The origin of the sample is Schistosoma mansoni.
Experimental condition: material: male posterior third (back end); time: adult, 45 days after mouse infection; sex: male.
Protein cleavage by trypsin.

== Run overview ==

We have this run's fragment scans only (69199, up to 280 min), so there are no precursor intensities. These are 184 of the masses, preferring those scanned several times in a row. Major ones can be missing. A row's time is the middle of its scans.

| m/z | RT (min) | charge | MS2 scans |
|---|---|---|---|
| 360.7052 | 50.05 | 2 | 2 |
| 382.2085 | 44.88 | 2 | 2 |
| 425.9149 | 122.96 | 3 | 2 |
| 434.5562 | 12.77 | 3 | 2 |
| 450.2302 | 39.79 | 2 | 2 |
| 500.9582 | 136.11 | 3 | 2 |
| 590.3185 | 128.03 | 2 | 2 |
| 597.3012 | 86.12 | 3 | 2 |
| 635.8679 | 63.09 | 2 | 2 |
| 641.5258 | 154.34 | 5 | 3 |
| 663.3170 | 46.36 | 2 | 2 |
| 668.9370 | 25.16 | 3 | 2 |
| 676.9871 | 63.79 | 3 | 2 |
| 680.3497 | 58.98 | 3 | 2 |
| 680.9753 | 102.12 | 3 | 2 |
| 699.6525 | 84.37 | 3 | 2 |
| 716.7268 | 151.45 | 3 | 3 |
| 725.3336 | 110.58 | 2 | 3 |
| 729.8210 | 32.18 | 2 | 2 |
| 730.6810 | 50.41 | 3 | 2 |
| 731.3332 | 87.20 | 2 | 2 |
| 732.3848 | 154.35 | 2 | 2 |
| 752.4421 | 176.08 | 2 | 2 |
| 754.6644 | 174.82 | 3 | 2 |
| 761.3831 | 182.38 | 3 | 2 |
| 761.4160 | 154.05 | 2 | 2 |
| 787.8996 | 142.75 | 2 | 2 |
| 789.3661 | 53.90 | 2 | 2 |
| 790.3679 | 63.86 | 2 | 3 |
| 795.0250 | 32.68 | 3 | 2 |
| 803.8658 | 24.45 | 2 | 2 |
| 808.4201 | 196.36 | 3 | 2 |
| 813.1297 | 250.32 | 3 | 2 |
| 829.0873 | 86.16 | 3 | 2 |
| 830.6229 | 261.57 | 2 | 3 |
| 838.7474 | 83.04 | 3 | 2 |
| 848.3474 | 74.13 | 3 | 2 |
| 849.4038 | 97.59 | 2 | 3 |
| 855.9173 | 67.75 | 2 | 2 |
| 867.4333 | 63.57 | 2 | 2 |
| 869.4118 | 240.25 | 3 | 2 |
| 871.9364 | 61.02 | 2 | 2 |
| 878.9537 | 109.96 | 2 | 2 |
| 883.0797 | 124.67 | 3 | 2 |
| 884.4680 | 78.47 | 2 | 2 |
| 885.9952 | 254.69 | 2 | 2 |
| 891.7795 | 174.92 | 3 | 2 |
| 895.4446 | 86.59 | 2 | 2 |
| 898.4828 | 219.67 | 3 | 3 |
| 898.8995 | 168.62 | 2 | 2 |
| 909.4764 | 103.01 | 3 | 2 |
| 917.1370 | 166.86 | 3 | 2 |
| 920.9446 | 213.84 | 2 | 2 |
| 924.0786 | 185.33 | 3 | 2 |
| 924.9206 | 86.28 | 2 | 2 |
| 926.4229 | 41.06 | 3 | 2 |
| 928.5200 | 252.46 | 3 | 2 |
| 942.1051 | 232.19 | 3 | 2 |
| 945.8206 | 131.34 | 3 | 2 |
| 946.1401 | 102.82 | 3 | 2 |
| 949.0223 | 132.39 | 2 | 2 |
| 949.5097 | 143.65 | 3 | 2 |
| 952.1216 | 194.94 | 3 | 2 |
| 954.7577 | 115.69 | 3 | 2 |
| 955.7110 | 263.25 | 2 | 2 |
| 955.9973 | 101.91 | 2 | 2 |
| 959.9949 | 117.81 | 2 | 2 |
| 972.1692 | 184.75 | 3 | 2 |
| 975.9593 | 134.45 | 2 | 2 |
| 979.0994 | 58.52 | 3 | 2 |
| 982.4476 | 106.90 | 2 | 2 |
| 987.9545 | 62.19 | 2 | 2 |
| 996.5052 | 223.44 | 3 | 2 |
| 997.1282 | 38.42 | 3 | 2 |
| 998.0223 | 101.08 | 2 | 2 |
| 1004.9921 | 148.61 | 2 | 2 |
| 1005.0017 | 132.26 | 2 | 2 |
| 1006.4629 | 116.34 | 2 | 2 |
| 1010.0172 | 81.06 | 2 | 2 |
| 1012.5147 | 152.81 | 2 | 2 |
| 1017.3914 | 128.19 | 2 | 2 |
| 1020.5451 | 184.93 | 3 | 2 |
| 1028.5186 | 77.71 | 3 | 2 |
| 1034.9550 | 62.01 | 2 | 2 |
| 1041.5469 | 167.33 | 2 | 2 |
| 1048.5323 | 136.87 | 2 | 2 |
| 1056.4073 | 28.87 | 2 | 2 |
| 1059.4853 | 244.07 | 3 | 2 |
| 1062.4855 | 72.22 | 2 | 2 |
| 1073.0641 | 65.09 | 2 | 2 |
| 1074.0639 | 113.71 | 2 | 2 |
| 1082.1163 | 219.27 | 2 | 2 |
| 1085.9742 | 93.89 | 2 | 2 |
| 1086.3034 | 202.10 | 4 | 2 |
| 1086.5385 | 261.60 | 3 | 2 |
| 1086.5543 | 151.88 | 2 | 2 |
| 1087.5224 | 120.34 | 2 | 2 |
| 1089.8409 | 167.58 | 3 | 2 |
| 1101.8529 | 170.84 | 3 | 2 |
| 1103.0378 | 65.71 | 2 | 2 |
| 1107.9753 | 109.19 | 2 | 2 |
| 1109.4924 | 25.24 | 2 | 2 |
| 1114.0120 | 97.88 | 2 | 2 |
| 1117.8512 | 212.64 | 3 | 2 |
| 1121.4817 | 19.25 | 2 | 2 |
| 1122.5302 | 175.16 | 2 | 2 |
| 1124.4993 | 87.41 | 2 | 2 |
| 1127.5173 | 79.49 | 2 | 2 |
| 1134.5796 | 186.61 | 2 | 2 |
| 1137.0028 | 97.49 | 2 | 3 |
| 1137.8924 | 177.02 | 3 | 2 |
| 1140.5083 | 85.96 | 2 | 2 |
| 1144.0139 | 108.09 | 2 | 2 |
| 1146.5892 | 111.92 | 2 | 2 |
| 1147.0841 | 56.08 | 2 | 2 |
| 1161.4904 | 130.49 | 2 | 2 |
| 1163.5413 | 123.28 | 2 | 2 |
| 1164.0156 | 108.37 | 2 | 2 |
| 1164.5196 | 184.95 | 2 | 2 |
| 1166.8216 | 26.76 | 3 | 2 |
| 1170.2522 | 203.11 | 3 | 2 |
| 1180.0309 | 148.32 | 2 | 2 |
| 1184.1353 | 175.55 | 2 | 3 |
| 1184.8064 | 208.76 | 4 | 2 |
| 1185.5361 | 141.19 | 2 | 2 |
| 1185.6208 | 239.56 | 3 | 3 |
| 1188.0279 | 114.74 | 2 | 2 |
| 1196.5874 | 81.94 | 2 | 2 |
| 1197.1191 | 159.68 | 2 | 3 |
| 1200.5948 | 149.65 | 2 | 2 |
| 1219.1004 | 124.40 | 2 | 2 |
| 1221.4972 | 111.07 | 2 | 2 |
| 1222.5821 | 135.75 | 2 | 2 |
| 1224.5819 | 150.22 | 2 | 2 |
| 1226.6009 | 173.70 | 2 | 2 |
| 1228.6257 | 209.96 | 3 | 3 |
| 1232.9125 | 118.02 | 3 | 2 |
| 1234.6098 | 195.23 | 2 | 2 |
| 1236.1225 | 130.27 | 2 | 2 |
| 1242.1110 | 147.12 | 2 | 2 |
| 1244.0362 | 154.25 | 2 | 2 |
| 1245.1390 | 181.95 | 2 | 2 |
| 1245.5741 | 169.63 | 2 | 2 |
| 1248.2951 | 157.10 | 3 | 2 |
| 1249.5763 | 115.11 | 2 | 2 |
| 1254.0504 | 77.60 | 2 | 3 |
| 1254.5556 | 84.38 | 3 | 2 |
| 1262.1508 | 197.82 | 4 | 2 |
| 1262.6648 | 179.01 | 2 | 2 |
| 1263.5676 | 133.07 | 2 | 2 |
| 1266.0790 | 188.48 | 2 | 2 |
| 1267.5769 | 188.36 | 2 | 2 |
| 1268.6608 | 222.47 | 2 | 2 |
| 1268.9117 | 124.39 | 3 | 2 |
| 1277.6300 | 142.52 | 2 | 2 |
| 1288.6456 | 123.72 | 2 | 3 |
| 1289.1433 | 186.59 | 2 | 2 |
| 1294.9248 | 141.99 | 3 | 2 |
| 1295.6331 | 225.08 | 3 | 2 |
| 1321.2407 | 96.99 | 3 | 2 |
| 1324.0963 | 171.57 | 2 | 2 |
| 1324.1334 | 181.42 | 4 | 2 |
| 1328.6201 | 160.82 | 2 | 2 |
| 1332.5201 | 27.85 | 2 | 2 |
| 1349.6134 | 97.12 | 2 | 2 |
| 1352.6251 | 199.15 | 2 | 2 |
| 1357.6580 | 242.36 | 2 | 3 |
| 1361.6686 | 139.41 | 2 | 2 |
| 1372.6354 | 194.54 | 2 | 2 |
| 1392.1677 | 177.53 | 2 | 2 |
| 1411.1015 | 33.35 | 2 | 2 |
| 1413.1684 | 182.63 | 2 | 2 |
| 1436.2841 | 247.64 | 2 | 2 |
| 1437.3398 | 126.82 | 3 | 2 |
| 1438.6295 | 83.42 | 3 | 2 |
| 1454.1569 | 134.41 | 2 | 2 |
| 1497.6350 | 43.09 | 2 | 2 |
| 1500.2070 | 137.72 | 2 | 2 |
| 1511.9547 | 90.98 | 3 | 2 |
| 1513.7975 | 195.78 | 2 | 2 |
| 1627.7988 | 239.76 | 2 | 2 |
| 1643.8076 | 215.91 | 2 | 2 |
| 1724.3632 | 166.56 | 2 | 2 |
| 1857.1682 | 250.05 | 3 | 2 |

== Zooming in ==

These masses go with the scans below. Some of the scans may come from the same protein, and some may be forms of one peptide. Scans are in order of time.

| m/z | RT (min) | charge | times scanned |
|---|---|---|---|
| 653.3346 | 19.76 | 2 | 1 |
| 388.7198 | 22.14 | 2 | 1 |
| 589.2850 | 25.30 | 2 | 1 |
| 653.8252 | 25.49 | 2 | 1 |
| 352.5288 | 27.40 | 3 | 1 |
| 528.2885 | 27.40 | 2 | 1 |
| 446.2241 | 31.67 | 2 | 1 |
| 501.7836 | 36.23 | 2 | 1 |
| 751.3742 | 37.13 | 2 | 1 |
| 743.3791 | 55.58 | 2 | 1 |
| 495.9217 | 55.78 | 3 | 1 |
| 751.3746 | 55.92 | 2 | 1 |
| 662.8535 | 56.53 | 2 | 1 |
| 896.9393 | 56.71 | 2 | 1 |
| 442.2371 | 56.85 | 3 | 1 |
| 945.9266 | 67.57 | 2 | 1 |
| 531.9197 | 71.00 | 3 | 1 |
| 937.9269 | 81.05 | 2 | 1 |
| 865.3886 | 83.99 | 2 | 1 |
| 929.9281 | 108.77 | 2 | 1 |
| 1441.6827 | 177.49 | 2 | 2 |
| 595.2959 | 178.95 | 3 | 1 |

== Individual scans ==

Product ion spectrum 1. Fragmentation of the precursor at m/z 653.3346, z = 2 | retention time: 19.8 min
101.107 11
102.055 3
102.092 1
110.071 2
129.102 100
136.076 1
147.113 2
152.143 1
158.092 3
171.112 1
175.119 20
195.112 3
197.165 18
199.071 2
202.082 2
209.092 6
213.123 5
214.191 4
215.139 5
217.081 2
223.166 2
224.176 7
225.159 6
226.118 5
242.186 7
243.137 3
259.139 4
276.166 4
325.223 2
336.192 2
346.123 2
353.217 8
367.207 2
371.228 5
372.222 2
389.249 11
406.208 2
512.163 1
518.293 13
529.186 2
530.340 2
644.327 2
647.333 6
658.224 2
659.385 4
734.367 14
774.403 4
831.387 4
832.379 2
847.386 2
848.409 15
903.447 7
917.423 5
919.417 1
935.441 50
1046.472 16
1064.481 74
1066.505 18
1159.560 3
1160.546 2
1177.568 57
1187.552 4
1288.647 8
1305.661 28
Candidate peptides:
1. KLESNSEELTR | confident, 99%
Annotation: 101.107 is a1; 102.055 is imm. E; 158.092 is y1-NH3; 175.119 is y1; 199.071 is int(ES-H2O); 202.082 is int(SN); 214.191 is a2; 215.139 is int(LT); 217.081 is int(ES); 224.176 is b2-H2O; 225.159 is b2-NH3; 242.186 is b2; 259.139 is y2-NH3; 276.166 is y2; 346.123 is int(SEE); 353.217 is b3-H2O; 371.228 is b3; 372.222 is y3-NH3; 389.249 is y3; 518.293 is y4; 644.327 is parent-H2O(2+); 647.333 is y5; 734.367 is y6; 831.387 is y7-NH3; 848.409 is y7; 917.423 is b8; 935.441 is y8; 1046.472 is y9-H2O; 1064.481 is y9; 1159.560 is y10-H2O; 1160.546 is y10-NH3; 1177.568 is y10; 1305.661 is parent

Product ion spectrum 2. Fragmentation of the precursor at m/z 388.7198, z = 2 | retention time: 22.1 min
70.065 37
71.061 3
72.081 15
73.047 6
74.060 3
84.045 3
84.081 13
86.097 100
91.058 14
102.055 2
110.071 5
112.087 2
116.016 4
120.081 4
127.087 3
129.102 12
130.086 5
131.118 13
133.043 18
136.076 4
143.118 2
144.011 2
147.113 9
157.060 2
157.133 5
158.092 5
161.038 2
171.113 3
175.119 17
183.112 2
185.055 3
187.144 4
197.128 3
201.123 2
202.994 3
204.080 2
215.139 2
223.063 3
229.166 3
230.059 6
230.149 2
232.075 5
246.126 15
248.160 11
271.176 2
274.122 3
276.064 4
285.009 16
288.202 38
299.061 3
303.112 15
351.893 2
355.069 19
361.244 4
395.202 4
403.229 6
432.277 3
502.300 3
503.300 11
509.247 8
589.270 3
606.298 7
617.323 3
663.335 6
Candidate peptides:
1. LC(cam)AALTK | confident, 98%
Annotation: 74.060 is imm. T; 84.081 is imm. K-NH3; 86.097 is imm. L/I; 129.102 is y1-H2O; 130.086 is y1-NH3; 133.043 is imm. C(cam); 147.113 is y1; 230.149 is y2-H2O; 246.126 is a2; 248.160 is y2; 274.122 is b2; 303.112 is int(C(cam)AA); 361.244 is y3; 432.277 is y4

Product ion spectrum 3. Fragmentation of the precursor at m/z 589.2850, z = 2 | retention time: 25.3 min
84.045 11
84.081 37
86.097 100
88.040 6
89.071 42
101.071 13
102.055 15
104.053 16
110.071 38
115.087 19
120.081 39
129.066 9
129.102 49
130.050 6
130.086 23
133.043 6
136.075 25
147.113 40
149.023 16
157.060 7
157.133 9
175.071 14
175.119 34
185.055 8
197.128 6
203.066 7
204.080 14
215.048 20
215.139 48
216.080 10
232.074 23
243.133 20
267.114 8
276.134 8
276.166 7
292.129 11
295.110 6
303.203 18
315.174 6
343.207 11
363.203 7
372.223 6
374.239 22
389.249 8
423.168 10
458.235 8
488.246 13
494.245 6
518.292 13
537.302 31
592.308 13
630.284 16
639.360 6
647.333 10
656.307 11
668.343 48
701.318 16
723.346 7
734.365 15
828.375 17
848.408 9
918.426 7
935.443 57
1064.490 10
Compared with scan 1, this peptide measures about 128.10 Da lighter. The peaks in common include that scan's y2, y3, y4, y5, y6, y7, y8 and y9. Shifted by that mass: that scan's b3 to 243.133 (b2 here).
Candidate peptides:
1. LESNSEELTR | confident, 99%
Annotation: 84.045 is imm. E-H2O; 86.097 is imm. L/I; 102.055 is imm. E; 175.119 is y1; 215.139 is a2; 243.133 is b2; 276.166 is y2; 372.223 is y3-NH3; 389.249 is y3; 518.292 is y4; 647.333 is y5; 734.365 is y6; 848.408 is y7; 935.443 is y8; 1064.490 is y9

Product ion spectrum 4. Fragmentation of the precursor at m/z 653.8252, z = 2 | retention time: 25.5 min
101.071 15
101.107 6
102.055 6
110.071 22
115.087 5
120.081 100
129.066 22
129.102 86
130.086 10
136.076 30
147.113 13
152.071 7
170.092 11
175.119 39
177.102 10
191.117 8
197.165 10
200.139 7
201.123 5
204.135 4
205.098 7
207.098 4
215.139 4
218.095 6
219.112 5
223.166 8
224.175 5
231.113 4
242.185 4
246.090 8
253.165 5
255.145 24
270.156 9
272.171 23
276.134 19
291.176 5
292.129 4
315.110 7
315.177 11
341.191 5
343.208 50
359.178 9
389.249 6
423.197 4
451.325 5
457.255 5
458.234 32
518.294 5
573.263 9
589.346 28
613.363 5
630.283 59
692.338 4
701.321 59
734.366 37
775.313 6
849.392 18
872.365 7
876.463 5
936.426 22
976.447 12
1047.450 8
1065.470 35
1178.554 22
Relative to scan 1, this peptide measures about 0.98 Da heavier. The peaks in common include that scan's b2, y1, y3, y4 and y6. Moved by the same mass: scan 1's y7 to 849.392, y8 to 936.426, y9 to 1065.470, y10 to 1178.554.
Candidate peptides:
1. KLESN(deam)SEELTR | confident, 99%
Annotation: 101.107 is a1; 102.055 is imm. E; 175.119 is y1; 224.175 is b2-H2O; 242.185 is b2; 359.178 is y6-NH3(2+); 389.249 is y3; 518.294 is y4; 734.366 is y6; 849.392 is y7; 936.426 is y8; 1047.450 is y9-H2O; 1065.470 is y9; 1178.554 is y10

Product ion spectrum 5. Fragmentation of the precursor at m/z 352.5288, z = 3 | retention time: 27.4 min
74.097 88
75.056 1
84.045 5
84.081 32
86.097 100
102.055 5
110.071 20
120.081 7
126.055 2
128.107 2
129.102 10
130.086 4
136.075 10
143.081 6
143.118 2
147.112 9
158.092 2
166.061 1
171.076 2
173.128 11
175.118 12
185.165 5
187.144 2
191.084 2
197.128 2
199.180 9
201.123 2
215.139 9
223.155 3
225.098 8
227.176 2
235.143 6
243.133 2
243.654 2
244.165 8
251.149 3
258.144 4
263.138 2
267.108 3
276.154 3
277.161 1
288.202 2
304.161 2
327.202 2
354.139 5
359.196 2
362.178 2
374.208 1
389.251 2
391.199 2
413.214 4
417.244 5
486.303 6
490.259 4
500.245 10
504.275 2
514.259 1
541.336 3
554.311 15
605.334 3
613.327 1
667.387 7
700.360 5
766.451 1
Candidate peptides:
1. LLESISHEK | confident, 99%
Annotation: 84.045 is imm. E-H2O; 84.081 is imm. K-NH3; 86.097 is imm. L/I; 102.055 is imm. E; 110.071 is imm. H; 129.102 is y1-H2O; 130.086 is y1-NH3; 147.112 is y1; 199.180 is a2; 227.176 is b2; 258.144 is y2-H2O; 276.154 is y2; 354.139 is int(SHE); 413.214 is y3; 500.245 is y4; 613.327 is y5; 700.360 is y6

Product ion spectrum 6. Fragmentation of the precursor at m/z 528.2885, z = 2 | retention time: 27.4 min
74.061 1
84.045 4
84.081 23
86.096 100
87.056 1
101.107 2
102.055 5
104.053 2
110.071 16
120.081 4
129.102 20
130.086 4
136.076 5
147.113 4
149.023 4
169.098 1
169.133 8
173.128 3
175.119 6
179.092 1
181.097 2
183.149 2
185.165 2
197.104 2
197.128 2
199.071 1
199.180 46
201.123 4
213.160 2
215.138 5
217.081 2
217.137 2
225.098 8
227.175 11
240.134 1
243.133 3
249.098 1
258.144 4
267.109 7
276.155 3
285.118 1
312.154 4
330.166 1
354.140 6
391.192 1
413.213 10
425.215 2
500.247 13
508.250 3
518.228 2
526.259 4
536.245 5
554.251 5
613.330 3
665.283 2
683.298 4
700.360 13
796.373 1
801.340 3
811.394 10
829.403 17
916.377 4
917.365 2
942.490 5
Same neutral mass as scan 5, at another charge and at about the same time. Shared peaks include scan 5's b2, y1, y2, y3, y4, y5 and y6.
Candidate peptides:
1. LLESISHEK | confident, 99%
Annotation: 84.045 is imm. E-H2O; 84.081 is imm. K-NH3; 86.096 is imm. L/I; 101.107 is imm. K; 102.055 is imm. E; 110.071 is imm. H; 129.102 is y1-H2O; 130.086 is y1-NH3; 147.113 is y1; 173.128 is int(SI-CO); 197.104 is int(SH-CO); 199.071 is int(ES-H2O); 199.180 is a2; 201.123 is int(SI); 215.138 is int(LE-CO); 217.081 is int(ES); 225.098 is int(SH); 227.175 is b2; 243.133 is int(LE); 249.098 is int(HE-H2O); 258.144 is y2-H2O; 267.109 is int(HE); 276.155 is y2; 312.154 is int(LES-H2O); 330.166 is int(LES); 354.140 is int(SHE); 413.213 is y3; 425.215 is int(SISH); 500.247 is y4; 613.330 is y5; 700.360 is y6; 811.394 is y7-H2O; 829.403 is y7; 942.490 is y8

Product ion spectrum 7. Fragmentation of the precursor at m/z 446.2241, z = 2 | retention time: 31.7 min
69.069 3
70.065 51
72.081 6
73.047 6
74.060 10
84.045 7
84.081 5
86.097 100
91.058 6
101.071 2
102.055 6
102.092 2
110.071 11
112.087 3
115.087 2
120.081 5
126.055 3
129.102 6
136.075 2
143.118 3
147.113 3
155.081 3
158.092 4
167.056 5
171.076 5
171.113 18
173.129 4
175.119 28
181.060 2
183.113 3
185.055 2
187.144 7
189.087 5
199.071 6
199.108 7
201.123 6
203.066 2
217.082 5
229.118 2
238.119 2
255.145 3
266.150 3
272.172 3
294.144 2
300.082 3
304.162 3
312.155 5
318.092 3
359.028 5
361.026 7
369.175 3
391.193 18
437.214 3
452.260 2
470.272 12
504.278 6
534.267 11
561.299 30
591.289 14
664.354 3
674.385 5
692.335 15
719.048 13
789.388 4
Candidate peptides:
1. TPTGPFDR as its M+1 isotope | confident, 99%
Annotation: 70.065 is imm. P; 74.060 is a1; 112.087 is imm. R-NH3; 120.081 is imm. F; 158.092 is y1-NH3; 171.113 is a2; 175.119 is y1; 199.108 is b2; 437.214 is y3; 534.267 is y4; 591.289 is y5; 692.335 is y6; 789.388 is y7

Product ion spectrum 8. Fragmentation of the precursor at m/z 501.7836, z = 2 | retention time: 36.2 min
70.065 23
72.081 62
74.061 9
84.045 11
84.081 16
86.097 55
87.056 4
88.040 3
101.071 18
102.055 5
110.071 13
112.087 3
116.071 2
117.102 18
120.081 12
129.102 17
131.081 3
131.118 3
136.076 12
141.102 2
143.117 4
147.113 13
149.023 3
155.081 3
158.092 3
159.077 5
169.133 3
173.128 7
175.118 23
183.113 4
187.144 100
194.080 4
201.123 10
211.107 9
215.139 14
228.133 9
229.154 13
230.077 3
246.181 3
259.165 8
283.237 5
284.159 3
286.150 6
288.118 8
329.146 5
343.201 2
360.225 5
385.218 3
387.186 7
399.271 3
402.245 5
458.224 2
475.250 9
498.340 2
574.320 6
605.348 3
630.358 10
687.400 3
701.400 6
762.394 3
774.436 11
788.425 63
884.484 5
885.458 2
Candidate peptides:
1. TISAEVVQR | confident, 99%
Annotation: 72.081 is imm. V; 74.061 is a1; 84.045 is imm. E-H2O; 86.097 is imm. L/I; 101.071 is imm. Q; 102.055 is imm. E; 112.087 is imm. R-NH3; 131.081 is int(SA-CO); 158.092 is y1-NH3; 159.077 is int(SA); 173.128 is int(IS-CO); 175.118 is y1; 183.113 is int(IS-H2O); 187.144 is a2; 201.123 is int(IS); 215.139 is b2; 228.133 is int(VQ); 284.159 is b3-H2O; 286.150 is y2-NH3; 288.118 is int(SAE); 385.218 is y3-NH3; 387.186 is int(SAEV); 402.245 is y3; 630.358 is y5; 701.400 is y6; 788.425 is y7; 884.484 is y8-NH3

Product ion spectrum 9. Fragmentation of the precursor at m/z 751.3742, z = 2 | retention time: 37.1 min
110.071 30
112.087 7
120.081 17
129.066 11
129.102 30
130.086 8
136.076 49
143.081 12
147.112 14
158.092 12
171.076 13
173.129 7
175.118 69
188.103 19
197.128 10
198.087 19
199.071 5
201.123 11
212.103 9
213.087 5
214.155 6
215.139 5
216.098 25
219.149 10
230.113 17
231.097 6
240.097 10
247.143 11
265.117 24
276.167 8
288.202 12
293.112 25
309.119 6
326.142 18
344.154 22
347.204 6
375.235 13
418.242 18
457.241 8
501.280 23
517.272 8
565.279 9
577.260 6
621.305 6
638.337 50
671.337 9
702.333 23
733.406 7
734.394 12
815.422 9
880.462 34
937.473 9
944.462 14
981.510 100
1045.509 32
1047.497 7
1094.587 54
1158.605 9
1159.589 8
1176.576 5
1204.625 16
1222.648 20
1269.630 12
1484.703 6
Candidate peptides:
1. NTQLTELHM(ox)AATR | confident, 99%
Annotation: 110.071 is imm. H; 112.087 is imm. R-NH3; 158.092 is y1-NH3; 175.118 is y1; 188.103 is a2; 198.087 is b2-H2O; 199.071 is b2-NH3; 216.098 is b2; 276.167 is y2; 326.142 is b3-H2O; 344.154 is b3; 347.204 is y3; 418.242 is y4; 457.241 is b4; 501.280 is y5-CH4SO; 565.279 is y5; 638.337 is y6-CH4SO; 702.333 is y6; 815.422 is y7; 880.462 is y8-CH4SO; 937.473 is b8; 944.462 is y8; 981.510 is y9-CH4SO; 1045.509 is y9; 1158.605 is y10; 1222.648 is y11-CH4SO; 1269.630 is y11-NH3

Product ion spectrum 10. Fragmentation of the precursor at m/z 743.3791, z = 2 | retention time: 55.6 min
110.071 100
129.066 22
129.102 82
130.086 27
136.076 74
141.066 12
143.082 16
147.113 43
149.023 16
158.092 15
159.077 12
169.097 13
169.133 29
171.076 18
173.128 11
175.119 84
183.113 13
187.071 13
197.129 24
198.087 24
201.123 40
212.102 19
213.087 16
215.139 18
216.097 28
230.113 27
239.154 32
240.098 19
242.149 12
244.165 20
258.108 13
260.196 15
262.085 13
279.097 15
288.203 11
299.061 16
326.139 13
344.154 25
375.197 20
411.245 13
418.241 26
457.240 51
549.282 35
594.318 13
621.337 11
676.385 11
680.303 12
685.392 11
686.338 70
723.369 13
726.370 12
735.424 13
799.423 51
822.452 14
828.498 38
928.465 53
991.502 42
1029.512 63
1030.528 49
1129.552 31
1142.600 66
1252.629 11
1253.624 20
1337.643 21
Compared with scan 9, the neutral mass is about 15.99 Da lighter. Shared peaks include that scan's b2, b3, b4, y1 and y4. Shifted by that mass: scan 9's y5 to 549.282, y6 to 686.338, y7 to 799.423, y8 to 928.465, y9 to 1029.512.
Candidate peptides:
1. NTQLTELHMAATR | confident, 99%
Annotation: 110.071 is imm. H; 143.082 is int(AA); 158.092 is y1-NH3; 175.119 is y1; 197.129 is int(LT-H2O); 198.087 is b2-H2O; 212.102 is int(TQ-H2O); 215.139 is int(LT); 216.097 is b2; 230.113 is int(TQ); 242.149 is int(QL); 344.154 is b3; 418.241 is y4; 457.240 is b4; 549.282 is y5; 686.338 is y6; 799.423 is y7; 928.465 is y8; 1029.512 is y9; 1142.600 is y10; 1253.624 is y11-NH3

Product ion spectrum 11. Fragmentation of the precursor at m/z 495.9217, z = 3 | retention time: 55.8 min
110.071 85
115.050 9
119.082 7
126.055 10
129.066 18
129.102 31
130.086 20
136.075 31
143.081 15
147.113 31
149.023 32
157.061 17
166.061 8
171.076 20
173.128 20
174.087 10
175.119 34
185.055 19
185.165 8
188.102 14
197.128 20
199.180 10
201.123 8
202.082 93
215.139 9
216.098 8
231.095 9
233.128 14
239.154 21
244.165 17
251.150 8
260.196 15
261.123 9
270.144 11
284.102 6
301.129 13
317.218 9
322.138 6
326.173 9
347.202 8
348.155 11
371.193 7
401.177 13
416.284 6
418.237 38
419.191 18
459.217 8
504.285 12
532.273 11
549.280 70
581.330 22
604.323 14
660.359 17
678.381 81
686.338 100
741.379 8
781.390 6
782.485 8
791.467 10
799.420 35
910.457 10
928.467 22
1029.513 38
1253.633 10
Same neutral mass as scan 10, at another charge and at about the same time. Shared peaks include scan 10's b2, y1, y4, y5, y6, y7, y8 and y9.
Candidate peptides:
1. NTQLTELHMAATR | confident, 99%
Annotation: 110.071 is imm. H; 175.119 is y1; 188.102 is a2; 216.098 is b2; 347.202 is y3; 418.237 is y4; 549.280 is y5; 686.338 is y6; 799.420 is y7; 910.457 is y8-H2O; 928.467 is y8; 1029.513 is y9; 1253.633 is y11-NH3

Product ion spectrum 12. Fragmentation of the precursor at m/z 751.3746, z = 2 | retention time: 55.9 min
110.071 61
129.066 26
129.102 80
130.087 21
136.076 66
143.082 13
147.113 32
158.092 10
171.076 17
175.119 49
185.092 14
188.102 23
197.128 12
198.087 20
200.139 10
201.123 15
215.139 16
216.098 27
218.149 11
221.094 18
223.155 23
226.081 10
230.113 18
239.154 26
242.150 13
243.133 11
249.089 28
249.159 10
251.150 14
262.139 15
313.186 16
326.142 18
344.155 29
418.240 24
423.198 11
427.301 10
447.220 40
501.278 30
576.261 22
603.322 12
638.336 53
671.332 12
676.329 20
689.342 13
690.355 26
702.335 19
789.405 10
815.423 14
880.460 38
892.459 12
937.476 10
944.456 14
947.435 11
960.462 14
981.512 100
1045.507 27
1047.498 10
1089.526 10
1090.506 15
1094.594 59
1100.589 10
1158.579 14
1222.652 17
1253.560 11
The same precursor as scan 9, but 19 min later. Shared peaks include that scan's b3, b8, y1, y4, y6, y7, y8 and y9.
Candidate peptides:
1. NTQLTELHM(ox)AATR | confident, 99%
Annotation: 110.071 is imm. H; 158.092 is y1-NH3; 175.119 is y1; 188.102 is a2; 198.087 is b2-H2O; 216.098 is b2; 326.142 is b3-H2O; 344.155 is b3; 418.240 is y4; 501.278 is y5-CH4SO; 638.336 is y6-CH4SO; 702.335 is y6; 815.423 is y7; 880.460 is y8-CH4SO; 937.476 is b8; 944.456 is y8; 981.512 is y9-CH4SO; 1045.507 is y9; 1094.594 is y10-CH4SO; 1158.579 is y10; 1222.652 is y11-CH4SO
Probable second peptide in the scan: M(ox)TYEGDVLEGQDK (2+), giving 147.113 is y1; 249.089 is b2; 262.139 is y2; 447.220 is y4; 576.261 is y5; 689.342 is y6; 960.462 is y9

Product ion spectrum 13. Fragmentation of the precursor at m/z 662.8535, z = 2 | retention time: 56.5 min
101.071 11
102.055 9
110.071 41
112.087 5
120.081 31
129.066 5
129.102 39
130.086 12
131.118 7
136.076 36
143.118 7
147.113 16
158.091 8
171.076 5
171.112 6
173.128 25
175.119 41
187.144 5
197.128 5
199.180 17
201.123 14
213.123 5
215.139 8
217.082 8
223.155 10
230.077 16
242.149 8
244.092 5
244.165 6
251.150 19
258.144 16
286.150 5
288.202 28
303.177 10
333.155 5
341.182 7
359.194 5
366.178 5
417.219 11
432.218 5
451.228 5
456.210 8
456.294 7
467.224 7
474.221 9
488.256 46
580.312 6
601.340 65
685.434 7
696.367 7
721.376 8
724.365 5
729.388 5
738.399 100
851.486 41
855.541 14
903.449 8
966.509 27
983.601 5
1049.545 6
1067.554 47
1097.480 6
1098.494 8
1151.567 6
Candidate peptides:
1. SGITDLHLANQR | confident, 99%
Annotation: 101.071 is imm. Q; 110.071 is imm. H; 112.087 is imm. R-NH3; 143.118 is int(GI-CO); 158.091 is y1-NH3; 171.112 is int(GI); 175.119 is y1; 187.144 is int(IT-CO); 197.128 is int(IT-H2O); 215.139 is int(IT); 217.082 is int(TD); 223.155 is int(LH-CO); 251.150 is int(LH); 258.144 is b3; 286.150 is y2-NH3; 303.177 is y2; 341.182 is b4-H2O; 359.194 is b4; 366.178 is int(DLH); 417.219 is y3; 456.210 is b5-H2O; 467.224 is int(TDLH); 474.221 is b5; 488.256 is y4; 601.340 is y5; 696.367 is a7; 721.376 is y6-NH3; 724.365 is b7; 738.399 is y6; 851.486 is y7; 966.509 is y8; 1049.545 is y9-H2O; 1067.554 is y9

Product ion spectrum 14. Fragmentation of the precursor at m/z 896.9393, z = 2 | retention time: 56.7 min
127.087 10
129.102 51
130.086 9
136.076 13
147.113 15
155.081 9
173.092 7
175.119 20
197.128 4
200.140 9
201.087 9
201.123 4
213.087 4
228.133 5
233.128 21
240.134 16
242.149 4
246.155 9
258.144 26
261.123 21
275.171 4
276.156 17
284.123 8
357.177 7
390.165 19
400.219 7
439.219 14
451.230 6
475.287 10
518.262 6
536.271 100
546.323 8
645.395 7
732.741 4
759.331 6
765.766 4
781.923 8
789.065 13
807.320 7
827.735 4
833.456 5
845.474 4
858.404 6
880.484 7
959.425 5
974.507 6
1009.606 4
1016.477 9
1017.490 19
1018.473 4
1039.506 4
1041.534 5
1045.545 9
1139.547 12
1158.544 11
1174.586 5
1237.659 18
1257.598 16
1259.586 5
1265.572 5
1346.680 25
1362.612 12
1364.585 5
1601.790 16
Candidate peptides:
1. AKAEKDWEEAVPYEK | confident, 99%
Annotation: 129.102 is y1-H2O; 130.086 is y1-NH3; 136.076 is imm. Y; 147.113 is y1; 200.140 is b2; 258.144 is y2-H2O; 276.156 is y2; 390.165 is int(PYE); 400.219 is b4; 439.219 is y3; 518.262 is y4-H2O; 536.271 is y4; 1158.544 is b10; 1265.572 is y10

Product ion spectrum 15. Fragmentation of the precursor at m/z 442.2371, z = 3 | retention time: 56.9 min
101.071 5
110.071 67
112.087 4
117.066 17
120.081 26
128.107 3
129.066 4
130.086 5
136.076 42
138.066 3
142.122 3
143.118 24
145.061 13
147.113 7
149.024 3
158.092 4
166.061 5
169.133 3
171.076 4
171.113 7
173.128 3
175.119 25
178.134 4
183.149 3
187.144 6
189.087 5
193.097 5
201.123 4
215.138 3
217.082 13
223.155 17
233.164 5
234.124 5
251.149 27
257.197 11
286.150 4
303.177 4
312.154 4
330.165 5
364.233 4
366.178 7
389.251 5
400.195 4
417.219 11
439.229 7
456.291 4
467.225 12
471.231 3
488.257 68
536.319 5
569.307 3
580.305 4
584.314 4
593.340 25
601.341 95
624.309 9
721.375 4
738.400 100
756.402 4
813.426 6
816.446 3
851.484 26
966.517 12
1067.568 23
Same neutral mass as scan 13, at another charge and at about the same time. Recurring here: that scan's y1, y2, y3, y4, y5, y6, y7 and y8.
Candidate peptides:
1. SGITDLHLANQR | confident, 99%
Annotation: 101.071 is imm. Q; 110.071 is imm. H; 112.087 is imm. R-NH3; 117.066 is a2; 143.118 is int(GI-CO); 145.061 is b2; 158.092 is y1-NH3; 171.113 is int(GI); 175.119 is y1; 187.144 is int(IT-CO); 189.087 is int(TD-CO); 215.138 is int(IT); 217.082 is int(TD); 223.155 is int(LH-CO); 251.149 is int(LH); 286.150 is y2-NH3; 303.177 is y2; 312.154 is int(ITD-H2O); 330.165 is int(ITD); 364.233 is int(LHL); 366.178 is int(DLH); 400.195 is y3-NH3; 417.219 is y3; 467.225 is int(TDLH); 471.231 is y4-NH3; 488.257 is y4; 584.314 is y5-NH3; 601.341 is y5; 721.375 is y6-NH3; 738.400 is y6; 851.484 is y7; 966.517 is y8

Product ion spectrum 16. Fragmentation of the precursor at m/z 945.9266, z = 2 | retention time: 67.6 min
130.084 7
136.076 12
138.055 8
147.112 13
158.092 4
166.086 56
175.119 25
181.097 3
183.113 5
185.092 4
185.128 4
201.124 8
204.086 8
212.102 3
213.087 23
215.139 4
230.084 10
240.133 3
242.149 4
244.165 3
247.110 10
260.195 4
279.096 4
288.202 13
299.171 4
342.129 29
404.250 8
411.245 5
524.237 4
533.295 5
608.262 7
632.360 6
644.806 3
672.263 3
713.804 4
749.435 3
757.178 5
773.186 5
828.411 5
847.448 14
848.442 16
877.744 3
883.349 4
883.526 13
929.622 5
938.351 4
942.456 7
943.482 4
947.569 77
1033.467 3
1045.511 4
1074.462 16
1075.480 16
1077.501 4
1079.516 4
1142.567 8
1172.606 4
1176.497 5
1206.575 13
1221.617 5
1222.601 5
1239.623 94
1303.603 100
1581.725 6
Candidate peptides:
1. VM(ox)PDEPPNM(ox)TDVEGSIK | confident, 99%
Annotation: 130.084 is y1-NH3; 147.112 is y1; 183.113 is b2-CH4SO; 247.110 is b2; 260.195 is y2; 342.129 is int(PDE); 404.250 is y4; 524.237 is b5-CH4SO; 533.295 is y5; 632.360 is y6; 672.263 is int(PPNM(ox)TD); 848.442 is y8; 1045.511 is y10-CH4SO; 1142.567 is y11-CH4SO; 1206.575 is y11; 1239.623 is y12-CH4SO; 1303.603 is y12

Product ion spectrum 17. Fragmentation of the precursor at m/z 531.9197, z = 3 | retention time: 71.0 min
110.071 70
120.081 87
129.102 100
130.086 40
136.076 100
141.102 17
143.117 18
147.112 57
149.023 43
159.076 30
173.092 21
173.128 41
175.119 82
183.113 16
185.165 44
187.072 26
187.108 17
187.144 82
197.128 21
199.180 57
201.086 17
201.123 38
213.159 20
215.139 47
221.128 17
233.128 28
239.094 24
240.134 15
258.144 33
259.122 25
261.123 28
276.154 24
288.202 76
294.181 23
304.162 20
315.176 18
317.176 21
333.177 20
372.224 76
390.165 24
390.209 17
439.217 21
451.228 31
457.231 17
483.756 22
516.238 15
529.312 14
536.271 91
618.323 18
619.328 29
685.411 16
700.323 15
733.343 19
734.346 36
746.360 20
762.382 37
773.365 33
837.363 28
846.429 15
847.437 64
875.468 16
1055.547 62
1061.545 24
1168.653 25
Against scan 14, the neutral mass is about 199.13 Da lighter. Shared peaks include that scan's y1, y2, y3 and y4. Shifted by that mass: that scan's b4 to 201.086 (b2 here).
Candidate peptides:
1. AEKDWEEAVPYEK | probable, 90%
Annotation: 129.102 is y1-H2O; 130.086 is y1-NH3; 136.076 is imm. Y; 147.112 is y1; 173.092 is a2; 201.086 is b2; 258.144 is y2-H2O; 276.154 is y2; 439.217 is y3; 536.271 is y4

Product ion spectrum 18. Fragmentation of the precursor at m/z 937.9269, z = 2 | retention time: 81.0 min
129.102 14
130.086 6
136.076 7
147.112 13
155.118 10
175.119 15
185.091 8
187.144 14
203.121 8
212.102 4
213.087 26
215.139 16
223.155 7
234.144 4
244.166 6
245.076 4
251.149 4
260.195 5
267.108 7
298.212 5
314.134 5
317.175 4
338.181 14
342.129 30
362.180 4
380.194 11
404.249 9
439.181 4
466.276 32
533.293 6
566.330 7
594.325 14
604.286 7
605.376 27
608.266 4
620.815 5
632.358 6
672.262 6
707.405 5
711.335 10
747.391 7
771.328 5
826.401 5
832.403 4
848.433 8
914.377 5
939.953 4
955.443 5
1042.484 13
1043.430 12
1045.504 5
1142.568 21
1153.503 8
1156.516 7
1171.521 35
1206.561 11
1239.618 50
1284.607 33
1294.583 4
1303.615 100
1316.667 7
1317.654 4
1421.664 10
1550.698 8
Relative to scan 16, this peptide measures about 16.00 Da lighter. Recurring here: scan 16's y1, y2, y4, y5, y6, y8, y11 and y12.
Candidate peptides:
1. VMPDEPPNM(ox)TDVEGSIK | confident, 99%
Annotation: 129.102 is y1-H2O; 130.086 is y1-NH3; 147.112 is y1; 203.121 is a2; 260.195 is y2; 342.129 is int(PDE); 404.249 is y4; 439.181 is int(PDEP); 533.293 is y5; 632.358 is y6; 672.262 is int(PPNM(ox)TD); 747.391 is y7; 848.433 is y8; 1142.568 is y11-CH4SO; 1206.561 is y11; 1239.618 is y12-CH4SO; 1303.615 is y12

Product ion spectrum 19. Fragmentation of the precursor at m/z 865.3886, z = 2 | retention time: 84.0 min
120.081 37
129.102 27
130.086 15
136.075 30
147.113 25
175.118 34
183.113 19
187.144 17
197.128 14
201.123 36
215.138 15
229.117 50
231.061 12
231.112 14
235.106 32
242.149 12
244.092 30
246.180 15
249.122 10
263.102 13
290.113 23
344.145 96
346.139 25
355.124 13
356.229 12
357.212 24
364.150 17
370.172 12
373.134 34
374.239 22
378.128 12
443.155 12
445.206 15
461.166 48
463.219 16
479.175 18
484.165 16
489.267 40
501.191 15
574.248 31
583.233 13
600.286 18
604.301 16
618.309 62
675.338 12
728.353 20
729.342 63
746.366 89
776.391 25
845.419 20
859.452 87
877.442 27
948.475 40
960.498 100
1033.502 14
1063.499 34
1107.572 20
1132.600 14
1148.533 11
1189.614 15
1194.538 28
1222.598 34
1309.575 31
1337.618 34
Candidate peptides: no peptide assigned

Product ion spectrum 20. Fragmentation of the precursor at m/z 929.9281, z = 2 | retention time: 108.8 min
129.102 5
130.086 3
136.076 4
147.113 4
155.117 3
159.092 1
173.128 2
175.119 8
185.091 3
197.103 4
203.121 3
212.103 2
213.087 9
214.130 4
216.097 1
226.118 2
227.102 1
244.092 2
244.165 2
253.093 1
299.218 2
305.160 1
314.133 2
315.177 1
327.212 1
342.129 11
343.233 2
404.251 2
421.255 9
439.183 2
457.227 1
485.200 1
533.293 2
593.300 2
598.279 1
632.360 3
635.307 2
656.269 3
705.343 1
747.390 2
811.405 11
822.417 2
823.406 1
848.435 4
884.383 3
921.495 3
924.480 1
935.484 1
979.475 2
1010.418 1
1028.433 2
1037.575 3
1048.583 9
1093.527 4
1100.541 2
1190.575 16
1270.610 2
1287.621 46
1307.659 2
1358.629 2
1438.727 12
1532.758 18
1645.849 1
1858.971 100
Compared with scan 18, this peptide measures about 16.00 Da lighter. The peaks in common include that scan's y1, y4, y5, y6, y7 and y8. Shifted by that mass: scan 18's y11 to 1190.575, y12 to 1287.621.
Candidate peptides:
1. VMPDEPPNMTDVEGSIK | confident, 99%
Annotation: 129.102 is y1-H2O; 130.086 is y1-NH3; 147.113 is y1; 203.121 is a2; 342.129 is int(PDE); 404.251 is y4; 439.183 is int(PDEP); 533.293 is y5; 632.360 is y6; 635.307 is y12-H2O(2+); 656.269 is int(PPNMTD); 747.390 is y7; 848.435 is y8; 979.475 is y9; 1093.527 is y10; 1190.575 is y11; 1270.610 is y12-NH3; 1287.621 is y12
Probable second peptide in the scan: GRIPQGSDLLTQGDVFR (2+), giving 175.119 is y1; 214.130 is b2; 327.212 is b3; 421.255 is y3; 593.300 is y5; 811.405 is b8; 1037.575 is b10; 1048.583 is y9; 1307.659 is y12; 1438.727 is b14; 1645.849 is y15

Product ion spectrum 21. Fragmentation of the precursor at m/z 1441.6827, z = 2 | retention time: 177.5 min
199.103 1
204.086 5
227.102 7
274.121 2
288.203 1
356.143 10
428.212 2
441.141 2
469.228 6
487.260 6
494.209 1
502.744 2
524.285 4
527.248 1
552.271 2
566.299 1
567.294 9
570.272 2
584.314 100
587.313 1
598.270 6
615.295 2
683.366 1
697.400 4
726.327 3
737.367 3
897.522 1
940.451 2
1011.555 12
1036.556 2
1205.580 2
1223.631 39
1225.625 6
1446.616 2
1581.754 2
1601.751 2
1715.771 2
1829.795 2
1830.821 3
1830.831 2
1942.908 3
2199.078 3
Candidate peptides:
1. LTPEELEQLNDDFDPDNSLLPPSQR | probable, 90%
Annotation: 227.102 is int(PE); 356.143 is int(PEE); 469.228 is int(PEEL); 487.260 is y4; 527.248 is int(PDNSL); 552.271 is b5-H2O; 566.299 is y5-H2O; 567.294 is y5-NH3; 570.272 is b5; 584.314 is y5; 598.270 is int(PEELE); 683.366 is b6; 697.400 is y6; 726.327 is int(PEELEQ); 897.522 is y8; 940.451 is b8; 1011.555 is y9; 1223.631 is y11; 1715.771 is y15; 1829.795 is y16; 1942.908 is y17

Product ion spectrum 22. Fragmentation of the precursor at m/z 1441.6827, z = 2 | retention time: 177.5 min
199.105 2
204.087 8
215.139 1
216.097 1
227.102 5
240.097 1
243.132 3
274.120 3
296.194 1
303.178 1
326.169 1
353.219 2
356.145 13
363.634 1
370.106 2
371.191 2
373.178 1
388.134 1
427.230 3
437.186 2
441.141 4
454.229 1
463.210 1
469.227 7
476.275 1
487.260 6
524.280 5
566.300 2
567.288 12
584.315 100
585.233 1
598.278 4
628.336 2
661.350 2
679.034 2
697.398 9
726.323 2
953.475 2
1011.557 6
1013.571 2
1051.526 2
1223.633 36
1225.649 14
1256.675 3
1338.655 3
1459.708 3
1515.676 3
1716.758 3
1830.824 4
Same precursor as scan 21 and at about the same time. Recurring here: that scan's y4, y5, y6, y9 and y11.
Candidate peptides:
1. LTPEELEQLNDDFDPDNSLLPPSQR | probable, 90%
Annotation: 215.139 is b2; 216.097 is int(SQ); 227.102 is int(PE); 243.132 is int(EL); 303.178 is y2; 356.145 is int(PEE); 371.191 is int(LEQ); 373.178 is y3-NH3; 469.227 is int(PEEL); 487.260 is y4; 566.300 is y5-H2O; 567.288 is y5-NH3; 584.315 is y5; 697.398 is y6; 1011.557 is y9; 1223.633 is y11; 1338.655 is y12

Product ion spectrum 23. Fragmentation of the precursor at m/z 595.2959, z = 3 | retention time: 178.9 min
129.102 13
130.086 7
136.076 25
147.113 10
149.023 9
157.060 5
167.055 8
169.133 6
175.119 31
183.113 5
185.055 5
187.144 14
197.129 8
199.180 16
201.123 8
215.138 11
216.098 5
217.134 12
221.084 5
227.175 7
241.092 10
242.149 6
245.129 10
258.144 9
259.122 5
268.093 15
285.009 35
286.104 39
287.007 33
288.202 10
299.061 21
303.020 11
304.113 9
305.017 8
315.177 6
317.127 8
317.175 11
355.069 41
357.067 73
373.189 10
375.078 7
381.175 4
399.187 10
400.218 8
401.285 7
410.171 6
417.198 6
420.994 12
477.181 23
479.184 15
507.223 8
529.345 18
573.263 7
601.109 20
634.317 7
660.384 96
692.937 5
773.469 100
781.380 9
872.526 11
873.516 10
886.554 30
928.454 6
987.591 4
Candidate peptides:
1. LTNAMVEPFFDMLQK | probable, 90%
Annotation: 129.102 is y1-H2O; 130.086 is y1-NH3; 147.113 is y1; 187.144 is a2; 197.129 is b2-H2O; 215.138 is b2; 258.144 is y2-NH3; 400.218 is b4; 634.317 is y5; 781.380 is y6; 928.454 is y7

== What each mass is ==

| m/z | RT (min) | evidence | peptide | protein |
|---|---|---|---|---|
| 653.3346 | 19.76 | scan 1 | KLESNSEELTR | Putative tropomodulin (G4VJX4) |
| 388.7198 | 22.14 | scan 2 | LC(cam)AALTK | Putative tropomodulin (G4VJX4) |
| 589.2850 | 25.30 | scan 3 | LESNSEELTR | Putative tropomodulin (G4VJX4) |
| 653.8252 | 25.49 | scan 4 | KLESN(deam)SEELTR | Putative tropomodulin (G4VJX4) |
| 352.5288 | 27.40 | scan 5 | LLESISHEK | Putative tropomodulin (G4VJX4) |
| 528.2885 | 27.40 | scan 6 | LLESISHEK | Putative tropomodulin (G4VJX4) |
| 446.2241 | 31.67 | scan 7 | TPTGPFDR as its M+1 isotope | Putative tropomodulin (G4VJX4) |
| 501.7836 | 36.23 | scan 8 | TISAEVVQR | Putative tropomodulin (G4VJX4) |
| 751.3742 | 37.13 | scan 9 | NTQLTELHM(ox)AATR | Putative tropomodulin (G4VJX4) |
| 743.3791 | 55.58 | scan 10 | NTQLTELHMAATR | Putative tropomodulin (G4VJX4) |
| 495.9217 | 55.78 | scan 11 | NTQLTELHMAATR | Putative tropomodulin (G4VJX4) |
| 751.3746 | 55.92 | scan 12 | NTQLTELHM(ox)AATR | Putative tropomodulin (G4VJX4) |
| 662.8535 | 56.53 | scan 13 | SGITDLHLANQR | Putative tropomodulin (G4VJX4) |
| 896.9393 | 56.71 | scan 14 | AKAEKDWEEAVPYEK | Putative tropomodulin (G4VJX4) |
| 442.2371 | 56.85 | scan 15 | SGITDLHLANQR | Putative tropomodulin (G4VJX4) |
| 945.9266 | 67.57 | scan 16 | VM(ox)PDEPPNM(ox)TDVEGSIK | Putative tropomodulin (G4VJX4) |
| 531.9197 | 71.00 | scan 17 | AEKDWEEAVPYEK | Putative tropomodulin (G4VJX4) |
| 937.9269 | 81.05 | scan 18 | VMPDEPPNM(ox)TDVEGSIK | Putative tropomodulin (G4VJX4) |
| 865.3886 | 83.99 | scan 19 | no label | - |
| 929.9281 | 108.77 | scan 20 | VMPDEPPNMTDVEGSIK | Putative tropomodulin (G4VJX4) |
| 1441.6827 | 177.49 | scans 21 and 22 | LTPEELEQLNDDFDPDNSLLPPSQR | Putative tropomodulin (G4VJX4) |
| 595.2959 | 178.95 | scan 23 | LTNAMVEPFFDMLQK | Putative tropomodulin (G4VJX4) |

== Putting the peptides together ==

- Scans 1, 2, 3, 4, 5, 6, 7, 8, 9, 10, 11, 12, 13, 14, 15, 16, 17, 18, 20, 21, 22 and 23: 13 peptides of Putative tropomodulin (G4VJX4). These scans cover residues 26-50, 58-65, 76-90, 179-206, 214-257 and 279-299 of its 357 residues.